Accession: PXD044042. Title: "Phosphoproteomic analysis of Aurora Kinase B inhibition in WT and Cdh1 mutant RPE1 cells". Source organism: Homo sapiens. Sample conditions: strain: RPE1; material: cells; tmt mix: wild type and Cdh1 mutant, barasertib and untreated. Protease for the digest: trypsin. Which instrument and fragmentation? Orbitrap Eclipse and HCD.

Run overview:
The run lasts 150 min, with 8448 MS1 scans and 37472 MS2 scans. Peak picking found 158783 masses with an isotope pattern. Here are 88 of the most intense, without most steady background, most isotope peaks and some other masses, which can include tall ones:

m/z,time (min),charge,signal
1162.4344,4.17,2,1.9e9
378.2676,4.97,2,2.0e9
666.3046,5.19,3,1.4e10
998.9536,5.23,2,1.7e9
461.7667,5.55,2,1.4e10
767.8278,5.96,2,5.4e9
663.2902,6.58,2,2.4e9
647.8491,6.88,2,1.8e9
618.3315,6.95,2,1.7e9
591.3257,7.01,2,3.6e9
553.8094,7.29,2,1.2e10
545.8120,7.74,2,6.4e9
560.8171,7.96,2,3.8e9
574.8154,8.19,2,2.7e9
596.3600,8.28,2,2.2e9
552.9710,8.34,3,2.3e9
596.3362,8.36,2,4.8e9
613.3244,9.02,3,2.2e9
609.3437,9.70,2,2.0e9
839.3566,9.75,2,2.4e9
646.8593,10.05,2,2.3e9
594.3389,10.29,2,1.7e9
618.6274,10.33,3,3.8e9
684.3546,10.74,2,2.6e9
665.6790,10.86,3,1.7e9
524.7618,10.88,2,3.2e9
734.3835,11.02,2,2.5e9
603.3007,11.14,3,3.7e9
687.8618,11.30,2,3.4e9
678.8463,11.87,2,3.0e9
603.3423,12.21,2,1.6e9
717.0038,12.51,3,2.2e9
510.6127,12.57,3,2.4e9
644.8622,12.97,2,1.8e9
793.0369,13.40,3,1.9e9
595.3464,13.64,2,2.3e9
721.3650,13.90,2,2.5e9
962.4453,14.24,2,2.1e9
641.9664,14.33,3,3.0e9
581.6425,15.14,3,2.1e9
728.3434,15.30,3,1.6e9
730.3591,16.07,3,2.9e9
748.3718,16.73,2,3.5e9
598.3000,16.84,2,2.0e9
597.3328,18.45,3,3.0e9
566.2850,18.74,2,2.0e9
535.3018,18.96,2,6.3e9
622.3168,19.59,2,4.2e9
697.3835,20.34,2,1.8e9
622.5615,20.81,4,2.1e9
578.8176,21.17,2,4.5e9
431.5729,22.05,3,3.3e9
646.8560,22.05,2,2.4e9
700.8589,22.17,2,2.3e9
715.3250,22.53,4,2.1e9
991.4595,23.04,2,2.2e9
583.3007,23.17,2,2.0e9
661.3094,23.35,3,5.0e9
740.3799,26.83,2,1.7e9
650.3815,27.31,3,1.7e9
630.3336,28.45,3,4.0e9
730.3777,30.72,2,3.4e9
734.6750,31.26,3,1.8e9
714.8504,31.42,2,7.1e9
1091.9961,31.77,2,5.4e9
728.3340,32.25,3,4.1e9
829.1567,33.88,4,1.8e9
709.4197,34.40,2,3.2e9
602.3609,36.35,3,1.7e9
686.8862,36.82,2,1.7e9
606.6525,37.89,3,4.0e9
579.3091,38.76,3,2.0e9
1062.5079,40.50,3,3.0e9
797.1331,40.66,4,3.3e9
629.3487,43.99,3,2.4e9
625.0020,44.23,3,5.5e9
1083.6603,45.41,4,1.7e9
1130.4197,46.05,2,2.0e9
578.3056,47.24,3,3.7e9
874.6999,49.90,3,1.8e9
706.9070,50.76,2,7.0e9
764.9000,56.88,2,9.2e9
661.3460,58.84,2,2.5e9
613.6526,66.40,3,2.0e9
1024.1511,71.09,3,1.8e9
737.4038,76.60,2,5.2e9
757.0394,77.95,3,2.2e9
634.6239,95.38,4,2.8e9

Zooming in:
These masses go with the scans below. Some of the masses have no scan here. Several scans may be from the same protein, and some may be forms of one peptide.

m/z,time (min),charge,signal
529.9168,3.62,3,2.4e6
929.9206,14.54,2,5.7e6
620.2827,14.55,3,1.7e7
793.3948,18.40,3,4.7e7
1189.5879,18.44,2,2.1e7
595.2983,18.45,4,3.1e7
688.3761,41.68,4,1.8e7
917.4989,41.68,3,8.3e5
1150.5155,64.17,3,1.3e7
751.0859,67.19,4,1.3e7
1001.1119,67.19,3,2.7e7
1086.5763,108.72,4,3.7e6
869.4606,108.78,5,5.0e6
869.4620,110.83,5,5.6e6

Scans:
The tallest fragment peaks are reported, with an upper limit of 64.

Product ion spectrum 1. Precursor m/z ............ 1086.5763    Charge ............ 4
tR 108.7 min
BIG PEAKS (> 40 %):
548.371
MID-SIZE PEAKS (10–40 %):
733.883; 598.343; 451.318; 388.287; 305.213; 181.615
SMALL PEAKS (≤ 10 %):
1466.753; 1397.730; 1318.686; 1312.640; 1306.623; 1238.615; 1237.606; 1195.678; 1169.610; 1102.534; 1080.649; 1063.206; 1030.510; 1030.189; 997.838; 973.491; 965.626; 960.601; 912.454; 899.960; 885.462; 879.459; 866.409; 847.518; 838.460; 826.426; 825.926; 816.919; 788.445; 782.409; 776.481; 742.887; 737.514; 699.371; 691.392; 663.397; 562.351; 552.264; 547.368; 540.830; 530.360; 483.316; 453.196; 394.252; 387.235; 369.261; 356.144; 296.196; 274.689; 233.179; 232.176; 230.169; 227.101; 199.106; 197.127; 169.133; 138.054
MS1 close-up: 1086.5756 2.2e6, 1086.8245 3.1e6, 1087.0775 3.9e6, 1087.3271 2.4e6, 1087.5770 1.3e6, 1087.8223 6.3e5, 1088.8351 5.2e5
Explained peaks: int. PV-CO at 169.133, int. PV at 197.127, int. PE-CO at 199.106, int. PE at 227.101, y(2)++ at 274.689, int. PVV at 296.196, tag ion at 305.213, int. PEE at 356.144, b(1)++ at 369.261, y(1)+ at 451.318, int. PEEP at 453.196, b(3)++ at 483.316, y(2)-H2O+ at 530.360, b(4)++ at 540.830, y(2)+ at 548.371, int. PEEPV at 552.264, int. EK(tmtpro) at 562.351, b(5)++ at 598.343, y(3)+ at 663.397, int. EEK(tmtpro) at 691.392, b(7)++ at 699.371, b(8)-H3PO4++ at 733.883, b(1)+ at 737.514, y(4)+ at 776.481, b(9)-H3PO4++ at 782.409, int. EEK(tmtpro)P at 788.445, b(10)-H3PO4++ at 825.926, b(10)-H3PO4++ iso1 at 826.426, int. FEEK(tmtpro) at 838.460, y(5)+ at 847.518, y(6)+ at 960.601, b(3)+ at 965.626, b(4)+ at 1080.649, b(5)+ at 1195.678, b(7)+ at 1397.730, b(8)-H3PO4+ at 1466.753
Sequence: (tmtpro)-K(tmtpro)LDDDSDS(ph)PSFFEEK(tmtpro)PEEPVVLALDPK(tmtpro)
Assignment confidence: high
Runners-up: none in contention
From: Activity-dependent neuroprotector homeobox protein (ADNP, Q9H2P0)

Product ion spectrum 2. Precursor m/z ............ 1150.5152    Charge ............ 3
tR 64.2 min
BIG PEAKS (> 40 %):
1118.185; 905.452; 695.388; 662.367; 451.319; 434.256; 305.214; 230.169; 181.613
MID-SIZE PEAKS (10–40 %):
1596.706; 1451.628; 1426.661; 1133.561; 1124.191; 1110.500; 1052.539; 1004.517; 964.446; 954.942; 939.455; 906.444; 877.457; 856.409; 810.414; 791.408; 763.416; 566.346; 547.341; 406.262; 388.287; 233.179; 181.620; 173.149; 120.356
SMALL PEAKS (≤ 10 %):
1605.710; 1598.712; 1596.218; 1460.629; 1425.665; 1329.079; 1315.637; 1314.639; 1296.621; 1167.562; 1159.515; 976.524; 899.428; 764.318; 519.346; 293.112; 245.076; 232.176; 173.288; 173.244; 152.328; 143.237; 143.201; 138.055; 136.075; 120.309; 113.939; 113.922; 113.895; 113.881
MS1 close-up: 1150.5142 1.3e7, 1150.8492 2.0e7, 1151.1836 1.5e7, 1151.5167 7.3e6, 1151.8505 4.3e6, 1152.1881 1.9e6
Explained peaks: Y immonium at 136.075, int. DE at 245.076, int. EY at 293.112, tag ion at 305.214, a(1)+ at 406.262, b(1)+ at 434.256, y(1)+ at 451.319, a(2)+ at 519.346, b(2)+ at 547.341, y(2)+ at 566.346, b(3)+ at 662.367, y(3)+ at 695.388, a(4)+ at 763.416, b(4)+ at 791.408, y(4)+ at 810.414, a(5)+ at 877.457, y(12)-H3PO4++ at 899.428, b(5)+ at 905.452, y(5)+ at 939.455, b(13)-H3PO4++ at 954.942, a(6)+ at 976.524, b(6)+ at 1004.517, y(6)+ at 1052.539, b(7)+ at 1133.561, y(7)+ at 1167.562, b(8)+ at 1296.621, y(8)+ at 1314.639, y(8)+ iso1 at 1315.637, b(19)-H3PO4++ at 1329.079, b(9)+ at 1425.665, y(9)-NH3+ at 1426.661
Sequence: (tmtpro)-ELDENVEYEERES(ph)EFDIEDEDK(tmtpro)
Assignment confidence: very high
Runners-up: none in contention
From: Retinoblastoma-binding protein 5 (RBBP5, Q15291)

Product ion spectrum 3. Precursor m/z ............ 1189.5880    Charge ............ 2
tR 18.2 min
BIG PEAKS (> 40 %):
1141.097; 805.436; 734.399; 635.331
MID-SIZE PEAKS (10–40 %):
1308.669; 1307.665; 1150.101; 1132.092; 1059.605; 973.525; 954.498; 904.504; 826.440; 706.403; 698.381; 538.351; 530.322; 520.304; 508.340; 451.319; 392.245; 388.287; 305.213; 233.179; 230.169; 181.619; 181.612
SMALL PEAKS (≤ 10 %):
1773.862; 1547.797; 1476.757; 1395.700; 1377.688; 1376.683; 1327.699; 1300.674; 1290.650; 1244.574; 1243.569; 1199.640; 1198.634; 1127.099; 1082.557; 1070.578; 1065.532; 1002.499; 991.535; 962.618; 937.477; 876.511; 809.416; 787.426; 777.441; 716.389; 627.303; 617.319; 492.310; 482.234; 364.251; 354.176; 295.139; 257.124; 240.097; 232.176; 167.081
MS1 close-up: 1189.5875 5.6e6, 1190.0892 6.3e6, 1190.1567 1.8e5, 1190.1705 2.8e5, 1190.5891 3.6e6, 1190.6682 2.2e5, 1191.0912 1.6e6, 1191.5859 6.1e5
Explained peaks: int. QQ at 257.124, tag ion at 305.213, int. PQQ at 354.176, a(1)+ at 364.251, b(1)+ at 392.245, y(1)+ at 451.319, int. PQQQ at 482.234, a(2)+ at 492.310, b(2)+ at 520.304, y(2)+ at 538.351, b(3)-H2O+ at 617.319, b(3)+ at 635.331, y(3)+ at 698.381, a(4)+ at 706.403, b(4)-H2O+ at 716.389, b(4)+ at 734.399, a(5)+ at 777.441, b(5)-H2O+ at 787.426, b(5)+ at 805.436, y(4)-NH3+ at 809.416, y(4)+ at 826.440, a(6)+ at 876.511, b(6)+ at 904.504, y(5)-NH3+ at 937.477, y(5)+ at 954.498, b(7)-H3PO4+ at 973.525, y(6)-NH3+ at 1065.532, b(8)-H3PO4+ at 1070.578, y(6)+ at 1082.557, b(9)-H3PO4+ at 1198.634, b(9)-H3PO4+ iso1 at 1199.640, y(8)-NH3+ at 1290.650, y(8)+ at 1307.665, y(8)+ iso1 at 1308.669, y(9)-H3PO4+ at 1376.683, y(9)-H3PO4+ iso1 at 1377.688
Sequence: (tmtpro)-SQDVAVS(ph)PQQQQC(cam)SK(tmtpro)
Assignment confidence: very high
Runners-up: none in contention
From: Enhancer of mRNA-decapping protein 3 (EDC3, Q96F86)

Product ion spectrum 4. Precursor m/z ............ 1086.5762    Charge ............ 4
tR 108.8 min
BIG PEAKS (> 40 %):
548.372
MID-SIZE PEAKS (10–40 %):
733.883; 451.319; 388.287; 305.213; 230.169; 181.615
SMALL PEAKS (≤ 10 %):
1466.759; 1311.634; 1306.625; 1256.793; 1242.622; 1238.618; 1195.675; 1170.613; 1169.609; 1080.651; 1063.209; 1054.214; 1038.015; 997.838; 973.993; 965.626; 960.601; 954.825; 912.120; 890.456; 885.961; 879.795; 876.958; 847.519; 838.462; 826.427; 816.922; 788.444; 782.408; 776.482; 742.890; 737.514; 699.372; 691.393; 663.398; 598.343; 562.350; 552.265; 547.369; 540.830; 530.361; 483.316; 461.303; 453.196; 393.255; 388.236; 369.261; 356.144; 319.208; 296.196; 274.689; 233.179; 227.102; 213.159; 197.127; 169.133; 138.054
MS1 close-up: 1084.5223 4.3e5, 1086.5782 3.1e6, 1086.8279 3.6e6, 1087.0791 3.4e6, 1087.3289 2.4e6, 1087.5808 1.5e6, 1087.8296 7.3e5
Same precursor as scan 1 and at about the same time. The peaks in common include scan 1's b(7)++, y(1)+, y(2)+, y(2)++, y(3)+, y(4)+, y(5)+ and y(6)+.
Explained peaks: int. PV-CO at 169.133, int. PV at 197.127, int. VL at 213.159, int. PE at 227.102, y(2)++ at 274.689, int. PVV at 296.196, tag ion at 305.213, int. PEE at 356.144, b(1)++ at 369.261, y(1)+ at 451.319, int. PEEP at 453.196, b(3)++ at 483.316, y(2)-H2O+ at 530.361, b(4)++ at 540.830, y(2)+ at 548.372, int. PEEPV at 552.265, int. EK(tmtpro) at 562.350, b(5)++ at 598.343, y(3)+ at 663.398, int. EEK(tmtpro) at 691.393, b(7)++ at 699.372, b(8)-H3PO4++ at 733.883, b(1)+ at 737.514, y(4)+ at 776.482, b(9)-H3PO4++ at 782.408, int. EEK(tmtpro)P at 788.444, int. FEEK(tmtpro) at 838.462, y(5)+ at 847.519, y(6)+ at 960.601, b(3)+ at 965.626, b(4)+ at 1080.651, b(5)+ at 1195.675, b(8)-H3PO4+ at 1466.759
Sequence: (tmtpro)-K(tmtpro)LDDDSDS(ph)PSFFEEK(tmtpro)PEEPVVLALDPK(tmtpro)
Assignment confidence: high
Runners-up: none in contention
From: Activity-dependent neuroprotector homeobox protein (ADNP, Q9H2P0)

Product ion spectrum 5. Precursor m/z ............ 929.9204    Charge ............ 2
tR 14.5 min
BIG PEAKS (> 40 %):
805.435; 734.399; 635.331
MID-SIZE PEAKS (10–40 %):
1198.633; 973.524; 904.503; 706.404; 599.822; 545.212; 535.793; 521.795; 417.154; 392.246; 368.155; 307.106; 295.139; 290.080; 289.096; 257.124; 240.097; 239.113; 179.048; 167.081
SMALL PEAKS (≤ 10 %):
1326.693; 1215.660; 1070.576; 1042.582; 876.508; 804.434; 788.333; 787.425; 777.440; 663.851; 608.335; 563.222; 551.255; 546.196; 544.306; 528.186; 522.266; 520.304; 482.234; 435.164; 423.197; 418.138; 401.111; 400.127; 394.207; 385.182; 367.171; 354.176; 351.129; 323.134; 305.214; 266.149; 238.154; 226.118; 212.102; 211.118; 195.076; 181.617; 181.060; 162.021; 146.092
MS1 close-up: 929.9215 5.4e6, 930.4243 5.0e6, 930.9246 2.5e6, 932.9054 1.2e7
Compared with scan 3, this peptide measures about 519.34 Da lighter. The peaks in common include that scan's b(1)+, b(2)+, b(3)+, b(4)+, b(5)+ and b(6)+. Moved by the same mass: scan 3's y(3)+ to 179.048 (y(1)+ here), y(4)+ to 307.106 (y(2)+ here), y(5)+ to 435.164 (y(3)+ here), y(6)+ to 563.222 (y(4)+ here), y(8)+ to 788.333 (y(6)+ here).
Explained peaks: y(1)+ at 179.048, int. PQ at 226.118, int. QQ at 257.124, y(2)-H2O+ at 289.096, y(2)-NH3+ at 290.080, tag ion at 305.214, y(2)+ at 307.106, int. PQQ at 354.176, int. QQQ at 385.182, b(1)+ at 392.246, y(3)-H2O+ at 417.154, y(3)-NH3+ at 418.138, y(3)+ at 435.164, int. PQQQ at 482.234, b(2)+ at 520.304, y(4)-H2O+ at 545.212, y(4)-NH3+ at 546.196, y(4)+ at 563.222, b(3)+ at 635.331, a(4)+ at 706.404, b(4)+ at 734.399, a(5)+ at 777.440, b(5)-H2O+ at 787.425, y(6)+ at 788.333, b(5)+ at 805.435, a(6)+ at 876.508, b(6)+ at 904.503, b(7)-H3PO4+ at 973.524, b(8)-H3PO4+ at 1070.576, b(9)-H3PO4+ at 1198.633, b(10)-H3PO4+ at 1326.693
Sequence: (tmtpro)-SQDVAVS(ph)PQQQQC(cam)
Assignment confidence: very high
Runners-up: none in contention
From: Enhancer of mRNA-decapping protein 3 (EDC3, Q96F86)

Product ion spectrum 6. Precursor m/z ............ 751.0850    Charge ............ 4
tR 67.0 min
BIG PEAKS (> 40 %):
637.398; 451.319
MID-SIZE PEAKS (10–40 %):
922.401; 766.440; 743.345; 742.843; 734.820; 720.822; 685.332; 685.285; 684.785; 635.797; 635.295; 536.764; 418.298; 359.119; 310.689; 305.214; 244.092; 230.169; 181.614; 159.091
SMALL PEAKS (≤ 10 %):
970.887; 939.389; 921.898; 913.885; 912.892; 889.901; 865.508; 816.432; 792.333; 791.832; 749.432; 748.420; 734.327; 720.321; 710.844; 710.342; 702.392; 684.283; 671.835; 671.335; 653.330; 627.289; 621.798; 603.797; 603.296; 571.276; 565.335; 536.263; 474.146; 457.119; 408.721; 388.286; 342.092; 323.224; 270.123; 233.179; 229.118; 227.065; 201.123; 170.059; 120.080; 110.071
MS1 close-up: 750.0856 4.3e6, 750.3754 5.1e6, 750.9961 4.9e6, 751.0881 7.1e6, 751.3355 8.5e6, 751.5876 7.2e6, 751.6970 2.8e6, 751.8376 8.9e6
Explained peaks: H immonium at 110.071, W immonium at 159.091, tag ion at 305.214, y(2)-NH3++ at 310.689, int. DQD at 359.119, b(4)++ at 408.721, b(1)+ at 418.298, y(1)+ at 451.319, int. DQDD at 474.146, b(7)-H3PO4++ at 536.263, b(7)-H3PO4++ iso1 at 536.764, b(2)+ at 565.335, y(2)+ at 637.398, y(8)-NH3++ at 653.330, b(9)-H3PO4++ at 684.283, b(3)+ at 702.392, y(9)-NH3++ at 710.844, y(3)+ at 766.440, b(4)+ at 816.432, y(4)+ at 865.508
Sequence: (tmtpro)-LM(ox)HNAS(ph)DS(ph)EVDQDDVVEWK(tmtpro)
Assignment confidence: very high
Runners-up: none in contention
From: Activity-dependent neuroprotector homeobox protein (ADNP, Q9H2P0)

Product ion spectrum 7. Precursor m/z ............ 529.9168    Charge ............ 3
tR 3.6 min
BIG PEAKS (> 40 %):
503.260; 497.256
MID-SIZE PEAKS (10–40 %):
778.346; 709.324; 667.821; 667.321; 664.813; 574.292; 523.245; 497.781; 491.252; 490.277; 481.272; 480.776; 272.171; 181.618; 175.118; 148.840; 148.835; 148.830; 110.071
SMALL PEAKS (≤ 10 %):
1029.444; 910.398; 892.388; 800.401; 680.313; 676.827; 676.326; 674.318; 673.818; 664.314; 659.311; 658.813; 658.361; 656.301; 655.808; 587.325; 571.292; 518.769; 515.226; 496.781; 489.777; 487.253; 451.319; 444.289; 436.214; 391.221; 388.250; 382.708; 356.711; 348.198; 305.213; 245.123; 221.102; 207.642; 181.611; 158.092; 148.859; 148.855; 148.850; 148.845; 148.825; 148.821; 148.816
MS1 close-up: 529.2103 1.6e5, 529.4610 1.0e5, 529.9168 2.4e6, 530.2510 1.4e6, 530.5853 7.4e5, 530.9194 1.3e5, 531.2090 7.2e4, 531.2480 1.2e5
Explained peaks: H immonium at 110.071, y(1)-NH3+ at 158.092, y(1)+ at 175.118, y(2)-NH3+ at 245.123, tag ion at 305.213, b(3)-NH3++ at 348.198, b(3)++ at 356.711, b(4)-H3PO4++ at 391.221, y(4)+ at 436.214, p-H3PO4+++ at 497.256, y(9)-H3PO4++ at 515.226, y(5)+ at 523.245, b(7)-H3PO4++ at 571.292, y(6)+ at 709.324, y(7)-H3PO4+ at 778.346, y(8)-H3PO4+ at 892.388, y(9)-H3PO4+ at 1029.444
Sequence: (tmtpro)-RHNS(ph)WSSSSR
Assignment confidence: very high
Runners-up: none in contention
From: Enhancer of mRNA-decapping protein 3 (EDC3, Q96F86)

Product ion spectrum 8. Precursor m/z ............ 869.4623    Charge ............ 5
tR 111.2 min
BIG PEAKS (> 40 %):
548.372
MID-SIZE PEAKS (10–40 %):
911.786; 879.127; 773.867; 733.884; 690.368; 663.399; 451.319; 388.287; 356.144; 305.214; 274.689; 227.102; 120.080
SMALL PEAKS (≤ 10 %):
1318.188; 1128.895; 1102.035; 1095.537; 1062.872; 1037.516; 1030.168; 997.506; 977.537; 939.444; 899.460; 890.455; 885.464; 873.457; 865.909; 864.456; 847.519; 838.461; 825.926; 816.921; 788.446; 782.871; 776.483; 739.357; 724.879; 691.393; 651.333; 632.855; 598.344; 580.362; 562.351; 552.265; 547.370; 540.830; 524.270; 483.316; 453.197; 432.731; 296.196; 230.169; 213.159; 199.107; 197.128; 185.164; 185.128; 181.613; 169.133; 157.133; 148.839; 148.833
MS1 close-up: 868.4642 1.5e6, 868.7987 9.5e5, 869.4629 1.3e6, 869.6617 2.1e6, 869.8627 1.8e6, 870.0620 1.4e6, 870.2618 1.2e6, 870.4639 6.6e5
Same neutral mass as scan 4, in a different charge state, but 2 min later. A modification may sit on another residue here, which would move the fragments between the two sites. Shared peaks include scan 4's b(4)++, b(5)++, y(1)+, y(2)+, y(2)++, y(3)+, y(4)+ and y(5)+.
Explained peaks: F immonium at 120.080, int. LA-CO at 157.133, int. PV-CO at 169.133, int. LA at 185.128, int. VL-CO at 185.164, int. PV at 197.128, int. PE-CO at 199.107, int. VL at 213.159, int. PE at 227.102, y(2)++ at 274.689, int. PVV at 296.196, tag ion at 305.214, int. PEE at 356.144, y(1)+ at 451.319, int. PEEP at 453.197, b(3)++ at 483.316, b(4)++ at 540.830, y(2)+ at 548.372, int. PEEPV at 552.265, int. EK(tmtpro) at 562.351, b(5)++ at 598.344, b(6)-H3PO4++ at 632.855, int. PEEPVV at 651.333, y(3)+ at 663.399, b(7)-H3PO4++ at 690.368, int. EEK(tmtpro) at 691.393, b(8)-H3PO4++ at 733.884, b(7)++ at 739.357, b(8)-H2O++ at 773.867, y(4)+ at 776.483, b(8)++ at 782.871, int. EEK(tmtpro)P at 788.446, b(10)-H3PO4++ at 825.926, int. FEEK(tmtpro) at 838.461, y(5)+ at 847.519, b(10)-H2O++ at 865.909, b(11)-H3PO4++ at 899.460, b(15)+++ at 911.786, b(11)-H2O++ at 939.444, b(18)+++ at 1030.168, b(13)-H3PO4++ at 1037.516, b(20)+++ at 1095.537, b(14)-H3PO4++ at 1102.035, b(15)-H3PO4++ at 1318.188
Sequence: (tmtpro)-K(tmtpro)LDDDS(ph)DSPSFFEEK(tmtpro)PEEPVVLALDPK(tmtpro)
Assignment confidence: very high
Runners-up: none in contention
From: Activity-dependent neuroprotector homeobox protein (ADNP, Q9H2P0)

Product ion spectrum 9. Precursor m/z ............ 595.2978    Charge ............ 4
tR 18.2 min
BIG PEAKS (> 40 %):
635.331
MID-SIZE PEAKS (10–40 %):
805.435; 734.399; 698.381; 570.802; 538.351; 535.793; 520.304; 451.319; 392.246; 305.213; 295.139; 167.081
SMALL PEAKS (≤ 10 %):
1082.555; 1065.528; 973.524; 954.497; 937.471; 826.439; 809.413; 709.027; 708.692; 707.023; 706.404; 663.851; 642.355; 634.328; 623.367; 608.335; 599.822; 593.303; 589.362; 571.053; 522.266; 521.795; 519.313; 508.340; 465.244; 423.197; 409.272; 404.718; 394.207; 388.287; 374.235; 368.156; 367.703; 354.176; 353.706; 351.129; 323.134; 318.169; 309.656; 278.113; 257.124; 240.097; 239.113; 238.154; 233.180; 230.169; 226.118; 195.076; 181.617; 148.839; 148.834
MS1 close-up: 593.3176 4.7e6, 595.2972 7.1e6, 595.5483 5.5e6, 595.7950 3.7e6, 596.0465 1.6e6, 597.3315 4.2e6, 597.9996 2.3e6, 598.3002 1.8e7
The same neutral mass as scan 3, in a different charge state and at about the same time. Shared peaks include that scan's b(4)+, b(5)+, y(1)+, y(2)+, y(3)+, y(4)+, y(5)+ and y(6)+.
Explained peaks: int. PQ at 226.118, int. QQ at 257.124, tag ion at 305.213, int. PQQ at 354.176, b(1)+ at 392.246, y(4)-H2O++ at 404.718, y(1)+ at 451.319, b(2)+ at 520.304, y(2)+ at 538.351, p-H3PO4++++ at 570.802, p-H3PO4++++ iso1 at 571.053, b(3)+ at 635.331, y(3)+ at 698.381, a(4)+ at 706.404, b(4)+ at 734.399, b(5)+ at 805.435, y(4)-NH3+ at 809.413, y(4)+ at 826.439, y(5)-NH3+ at 937.471, y(5)+ at 954.497, b(7)-H3PO4+ at 973.524, y(6)-NH3+ at 1065.528, y(6)+ at 1082.555
Sequence: (tmtpro)-SQDVAVS(ph)PQQQQC(cam)SK(tmtpro)
Assignment confidence: very high
Runners-up: none in contention
From: Enhancer of mRNA-decapping protein 3 (EDC3, Q96F86)

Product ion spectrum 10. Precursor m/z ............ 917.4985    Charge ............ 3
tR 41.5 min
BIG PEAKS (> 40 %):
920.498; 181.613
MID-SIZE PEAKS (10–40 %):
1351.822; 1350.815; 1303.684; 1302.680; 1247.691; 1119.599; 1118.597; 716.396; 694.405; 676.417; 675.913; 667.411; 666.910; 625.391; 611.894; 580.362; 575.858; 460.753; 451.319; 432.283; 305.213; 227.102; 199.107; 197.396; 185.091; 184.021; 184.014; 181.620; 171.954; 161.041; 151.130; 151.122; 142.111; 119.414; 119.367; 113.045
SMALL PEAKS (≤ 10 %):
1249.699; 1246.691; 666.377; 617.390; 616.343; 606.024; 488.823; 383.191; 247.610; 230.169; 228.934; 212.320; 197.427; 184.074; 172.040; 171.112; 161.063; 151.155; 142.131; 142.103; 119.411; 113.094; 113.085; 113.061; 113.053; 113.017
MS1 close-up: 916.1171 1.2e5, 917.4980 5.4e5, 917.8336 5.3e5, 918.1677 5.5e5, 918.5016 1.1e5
Explained peaks: tag ion at 305.213, int. TPSP at 383.191, b(3)-H3PO4++ at 432.283, y(1)+ at 451.319, y(5)++ at 460.753, b(4)-H3PO4++ at 488.823, b(6)-H3PO4++ at 575.858, y(2)+ at 580.362, b(7)-H3PO4++ at 625.391, b(8)-H3PO4++ at 675.913, y(3)+ at 694.405, y(5)+ at 920.498, y(7)+ at 1118.597, y(7)+ iso1 at 1119.599, y(9)+ at 1302.680, b(8)-H3PO4+ at 1350.815, b(8)-H3PO4+ iso1 at 1351.822
Sequence: (tmtpro)-K(tmtpro)GS(ph)LSSVTPSPTPENEK(tmtpro)
Assignment confidence: high
Runners-up: none in contention
From: Amyloid beta precursor protein binding family B member 2 (APBB2, Q92870)

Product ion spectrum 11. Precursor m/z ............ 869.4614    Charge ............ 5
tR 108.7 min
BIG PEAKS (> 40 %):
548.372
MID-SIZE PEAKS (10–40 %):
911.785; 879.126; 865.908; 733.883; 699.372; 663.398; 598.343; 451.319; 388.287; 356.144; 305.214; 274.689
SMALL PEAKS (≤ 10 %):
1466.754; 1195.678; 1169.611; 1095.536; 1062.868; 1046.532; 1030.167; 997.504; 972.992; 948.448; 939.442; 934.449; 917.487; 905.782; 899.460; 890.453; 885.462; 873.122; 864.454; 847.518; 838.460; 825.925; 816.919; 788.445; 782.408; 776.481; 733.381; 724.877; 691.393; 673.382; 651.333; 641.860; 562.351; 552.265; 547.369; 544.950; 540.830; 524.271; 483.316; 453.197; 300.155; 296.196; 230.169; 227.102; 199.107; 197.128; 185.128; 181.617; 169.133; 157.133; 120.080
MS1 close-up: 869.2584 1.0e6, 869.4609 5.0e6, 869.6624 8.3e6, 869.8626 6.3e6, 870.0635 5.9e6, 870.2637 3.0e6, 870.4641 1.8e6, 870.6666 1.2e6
The same precursor as scan 8, but 2 min earlier. A modification may sit on another residue here, which would move the fragments between the two sites. Recurring here: that scan's b(18)+++, b(20)+++, y(1)+, y(2)+, y(2)++, y(3)+, y(4)+ and y(5)+.
Explained peaks: F immonium at 120.080, int. LA-CO at 157.133, int. PV-CO at 169.133, int. LA at 185.128, int. PV at 197.128, int. PE-CO at 199.107, int. PE at 227.102, y(2)++ at 274.689, int. PVV at 296.196, int. ALD at 300.155, tag ion at 305.214, int. PEE at 356.144, y(1)+ at 451.319, int. PEEP at 453.197, b(3)++ at 483.316, b(4)++ at 540.830, y(2)+ at 548.372, int. PEEPV at 552.265, int. EK(tmtpro) at 562.351, b(5)++ at 598.343, b(6)++ at 641.860, int. PEEPVV at 651.333, y(3)+ at 663.398, int. EEK(tmtpro)-H2O at 673.382, int. EEK(tmtpro) at 691.393, b(7)++ at 699.372, b(8)-H3PO4++ at 733.883, y(4)+ at 776.481, b(9)-H3PO4++ at 782.408, int. EEK(tmtpro)P at 788.445, b(10)-H3PO4++ at 825.925, int. FEEK(tmtpro) at 838.460, y(5)+ at 847.518, b(10)-H2O++ at 865.908, b(11)-H3PO4++ at 899.460, b(15)+++ at 911.785, b(11)-H2O++ at 939.442, b(11)++ at 948.448, b(12)-H3PO4++ at 972.992, b(18)+++ at 1030.167, b(20)+++ at 1095.536, b(5)+ at 1195.678, b(8)-H3PO4+ at 1466.754
Sequence: (tmtpro)-K(tmtpro)LDDDSDS(ph)PSFFEEK(tmtpro)PEEPVVLALDPK(tmtpro)
Assignment confidence: very high
Runners-up: none in contention
From: Activity-dependent neuroprotector homeobox protein (ADNP, Q9H2P0)

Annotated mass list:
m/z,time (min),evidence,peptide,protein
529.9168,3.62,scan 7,(tmtpro)-RHNS(ph)WSSSSR,EDC3
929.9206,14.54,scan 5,(tmtpro)-SQDVAVS(ph)PQQQQC(cam),EDC3
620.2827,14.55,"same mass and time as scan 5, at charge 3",(tmtpro)-SQDVAVS(ph)PQQQQC(cam),EDC3
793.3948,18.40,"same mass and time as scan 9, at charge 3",(tmtpro)-SQDVAVS(ph)PQQQQC(cam)SK(tmtpro),EDC3
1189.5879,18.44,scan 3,(tmtpro)-SQDVAVS(ph)PQQQQC(cam)SK(tmtpro),EDC3
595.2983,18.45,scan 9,(tmtpro)-SQDVAVS(ph)PQQQQC(cam)SK(tmtpro),EDC3
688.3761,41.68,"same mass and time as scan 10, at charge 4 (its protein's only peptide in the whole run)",(tmtpro)-K(tmtpro)GS(ph)LSSVTPSPTPENEK(tmtpro),APBB2 (rests on one peptide)
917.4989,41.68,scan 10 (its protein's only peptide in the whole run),(tmtpro)-K(tmtpro)GS(ph)LSSVTPSPTPENEK(tmtpro),APBB2 (rests on one peptide)
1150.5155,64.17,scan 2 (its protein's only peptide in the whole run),(tmtpro)-ELDENVEYEERES(ph)EFDIEDEDK(tmtpro),RBBP5 (rests on one peptide)
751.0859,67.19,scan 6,(tmtpro)-LM(ox)HNAS(ph)DS(ph)EVDQDDVVEWK(tmtpro),ADNP
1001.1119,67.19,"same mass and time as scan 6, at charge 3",(tmtpro)-LM(ox)HNAS(ph)DS(ph)EVDQDDVVEWK(tmtpro),ADNP
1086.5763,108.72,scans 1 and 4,(tmtpro)-K(tmtpro)LDDDSDS(ph)PSFFEEK(tmtpro)PEEPVVLALDPK(tmtpro),ADNP
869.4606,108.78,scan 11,(tmtpro)-K(tmtpro)LDDDSDS(ph)PSFFEEK(tmtpro)PEEPVVLALDPK(tmtpro),ADNP
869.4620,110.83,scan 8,(tmtpro)-K(tmtpro)LDDDS(ph)DSPSFFEEK(tmtpro)PEEPVVLALDPK(tmtpro),ADNP

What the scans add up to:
- Scans 1, 4, 6, 8 and 11: 2 peptides of Activity-dependent neuroprotector homeobox protein (ADNP, Q9H2P0). These scans cover residues 731-757 and 948-966 of its 1102 residues.
- Scans 3, 5, 7 and 9: 3 peptides of Enhancer of mRNA-decapping protein 3 (EDC3, Q96F86). These scans cover residues 125-139 and 158-167 of its 508 residues.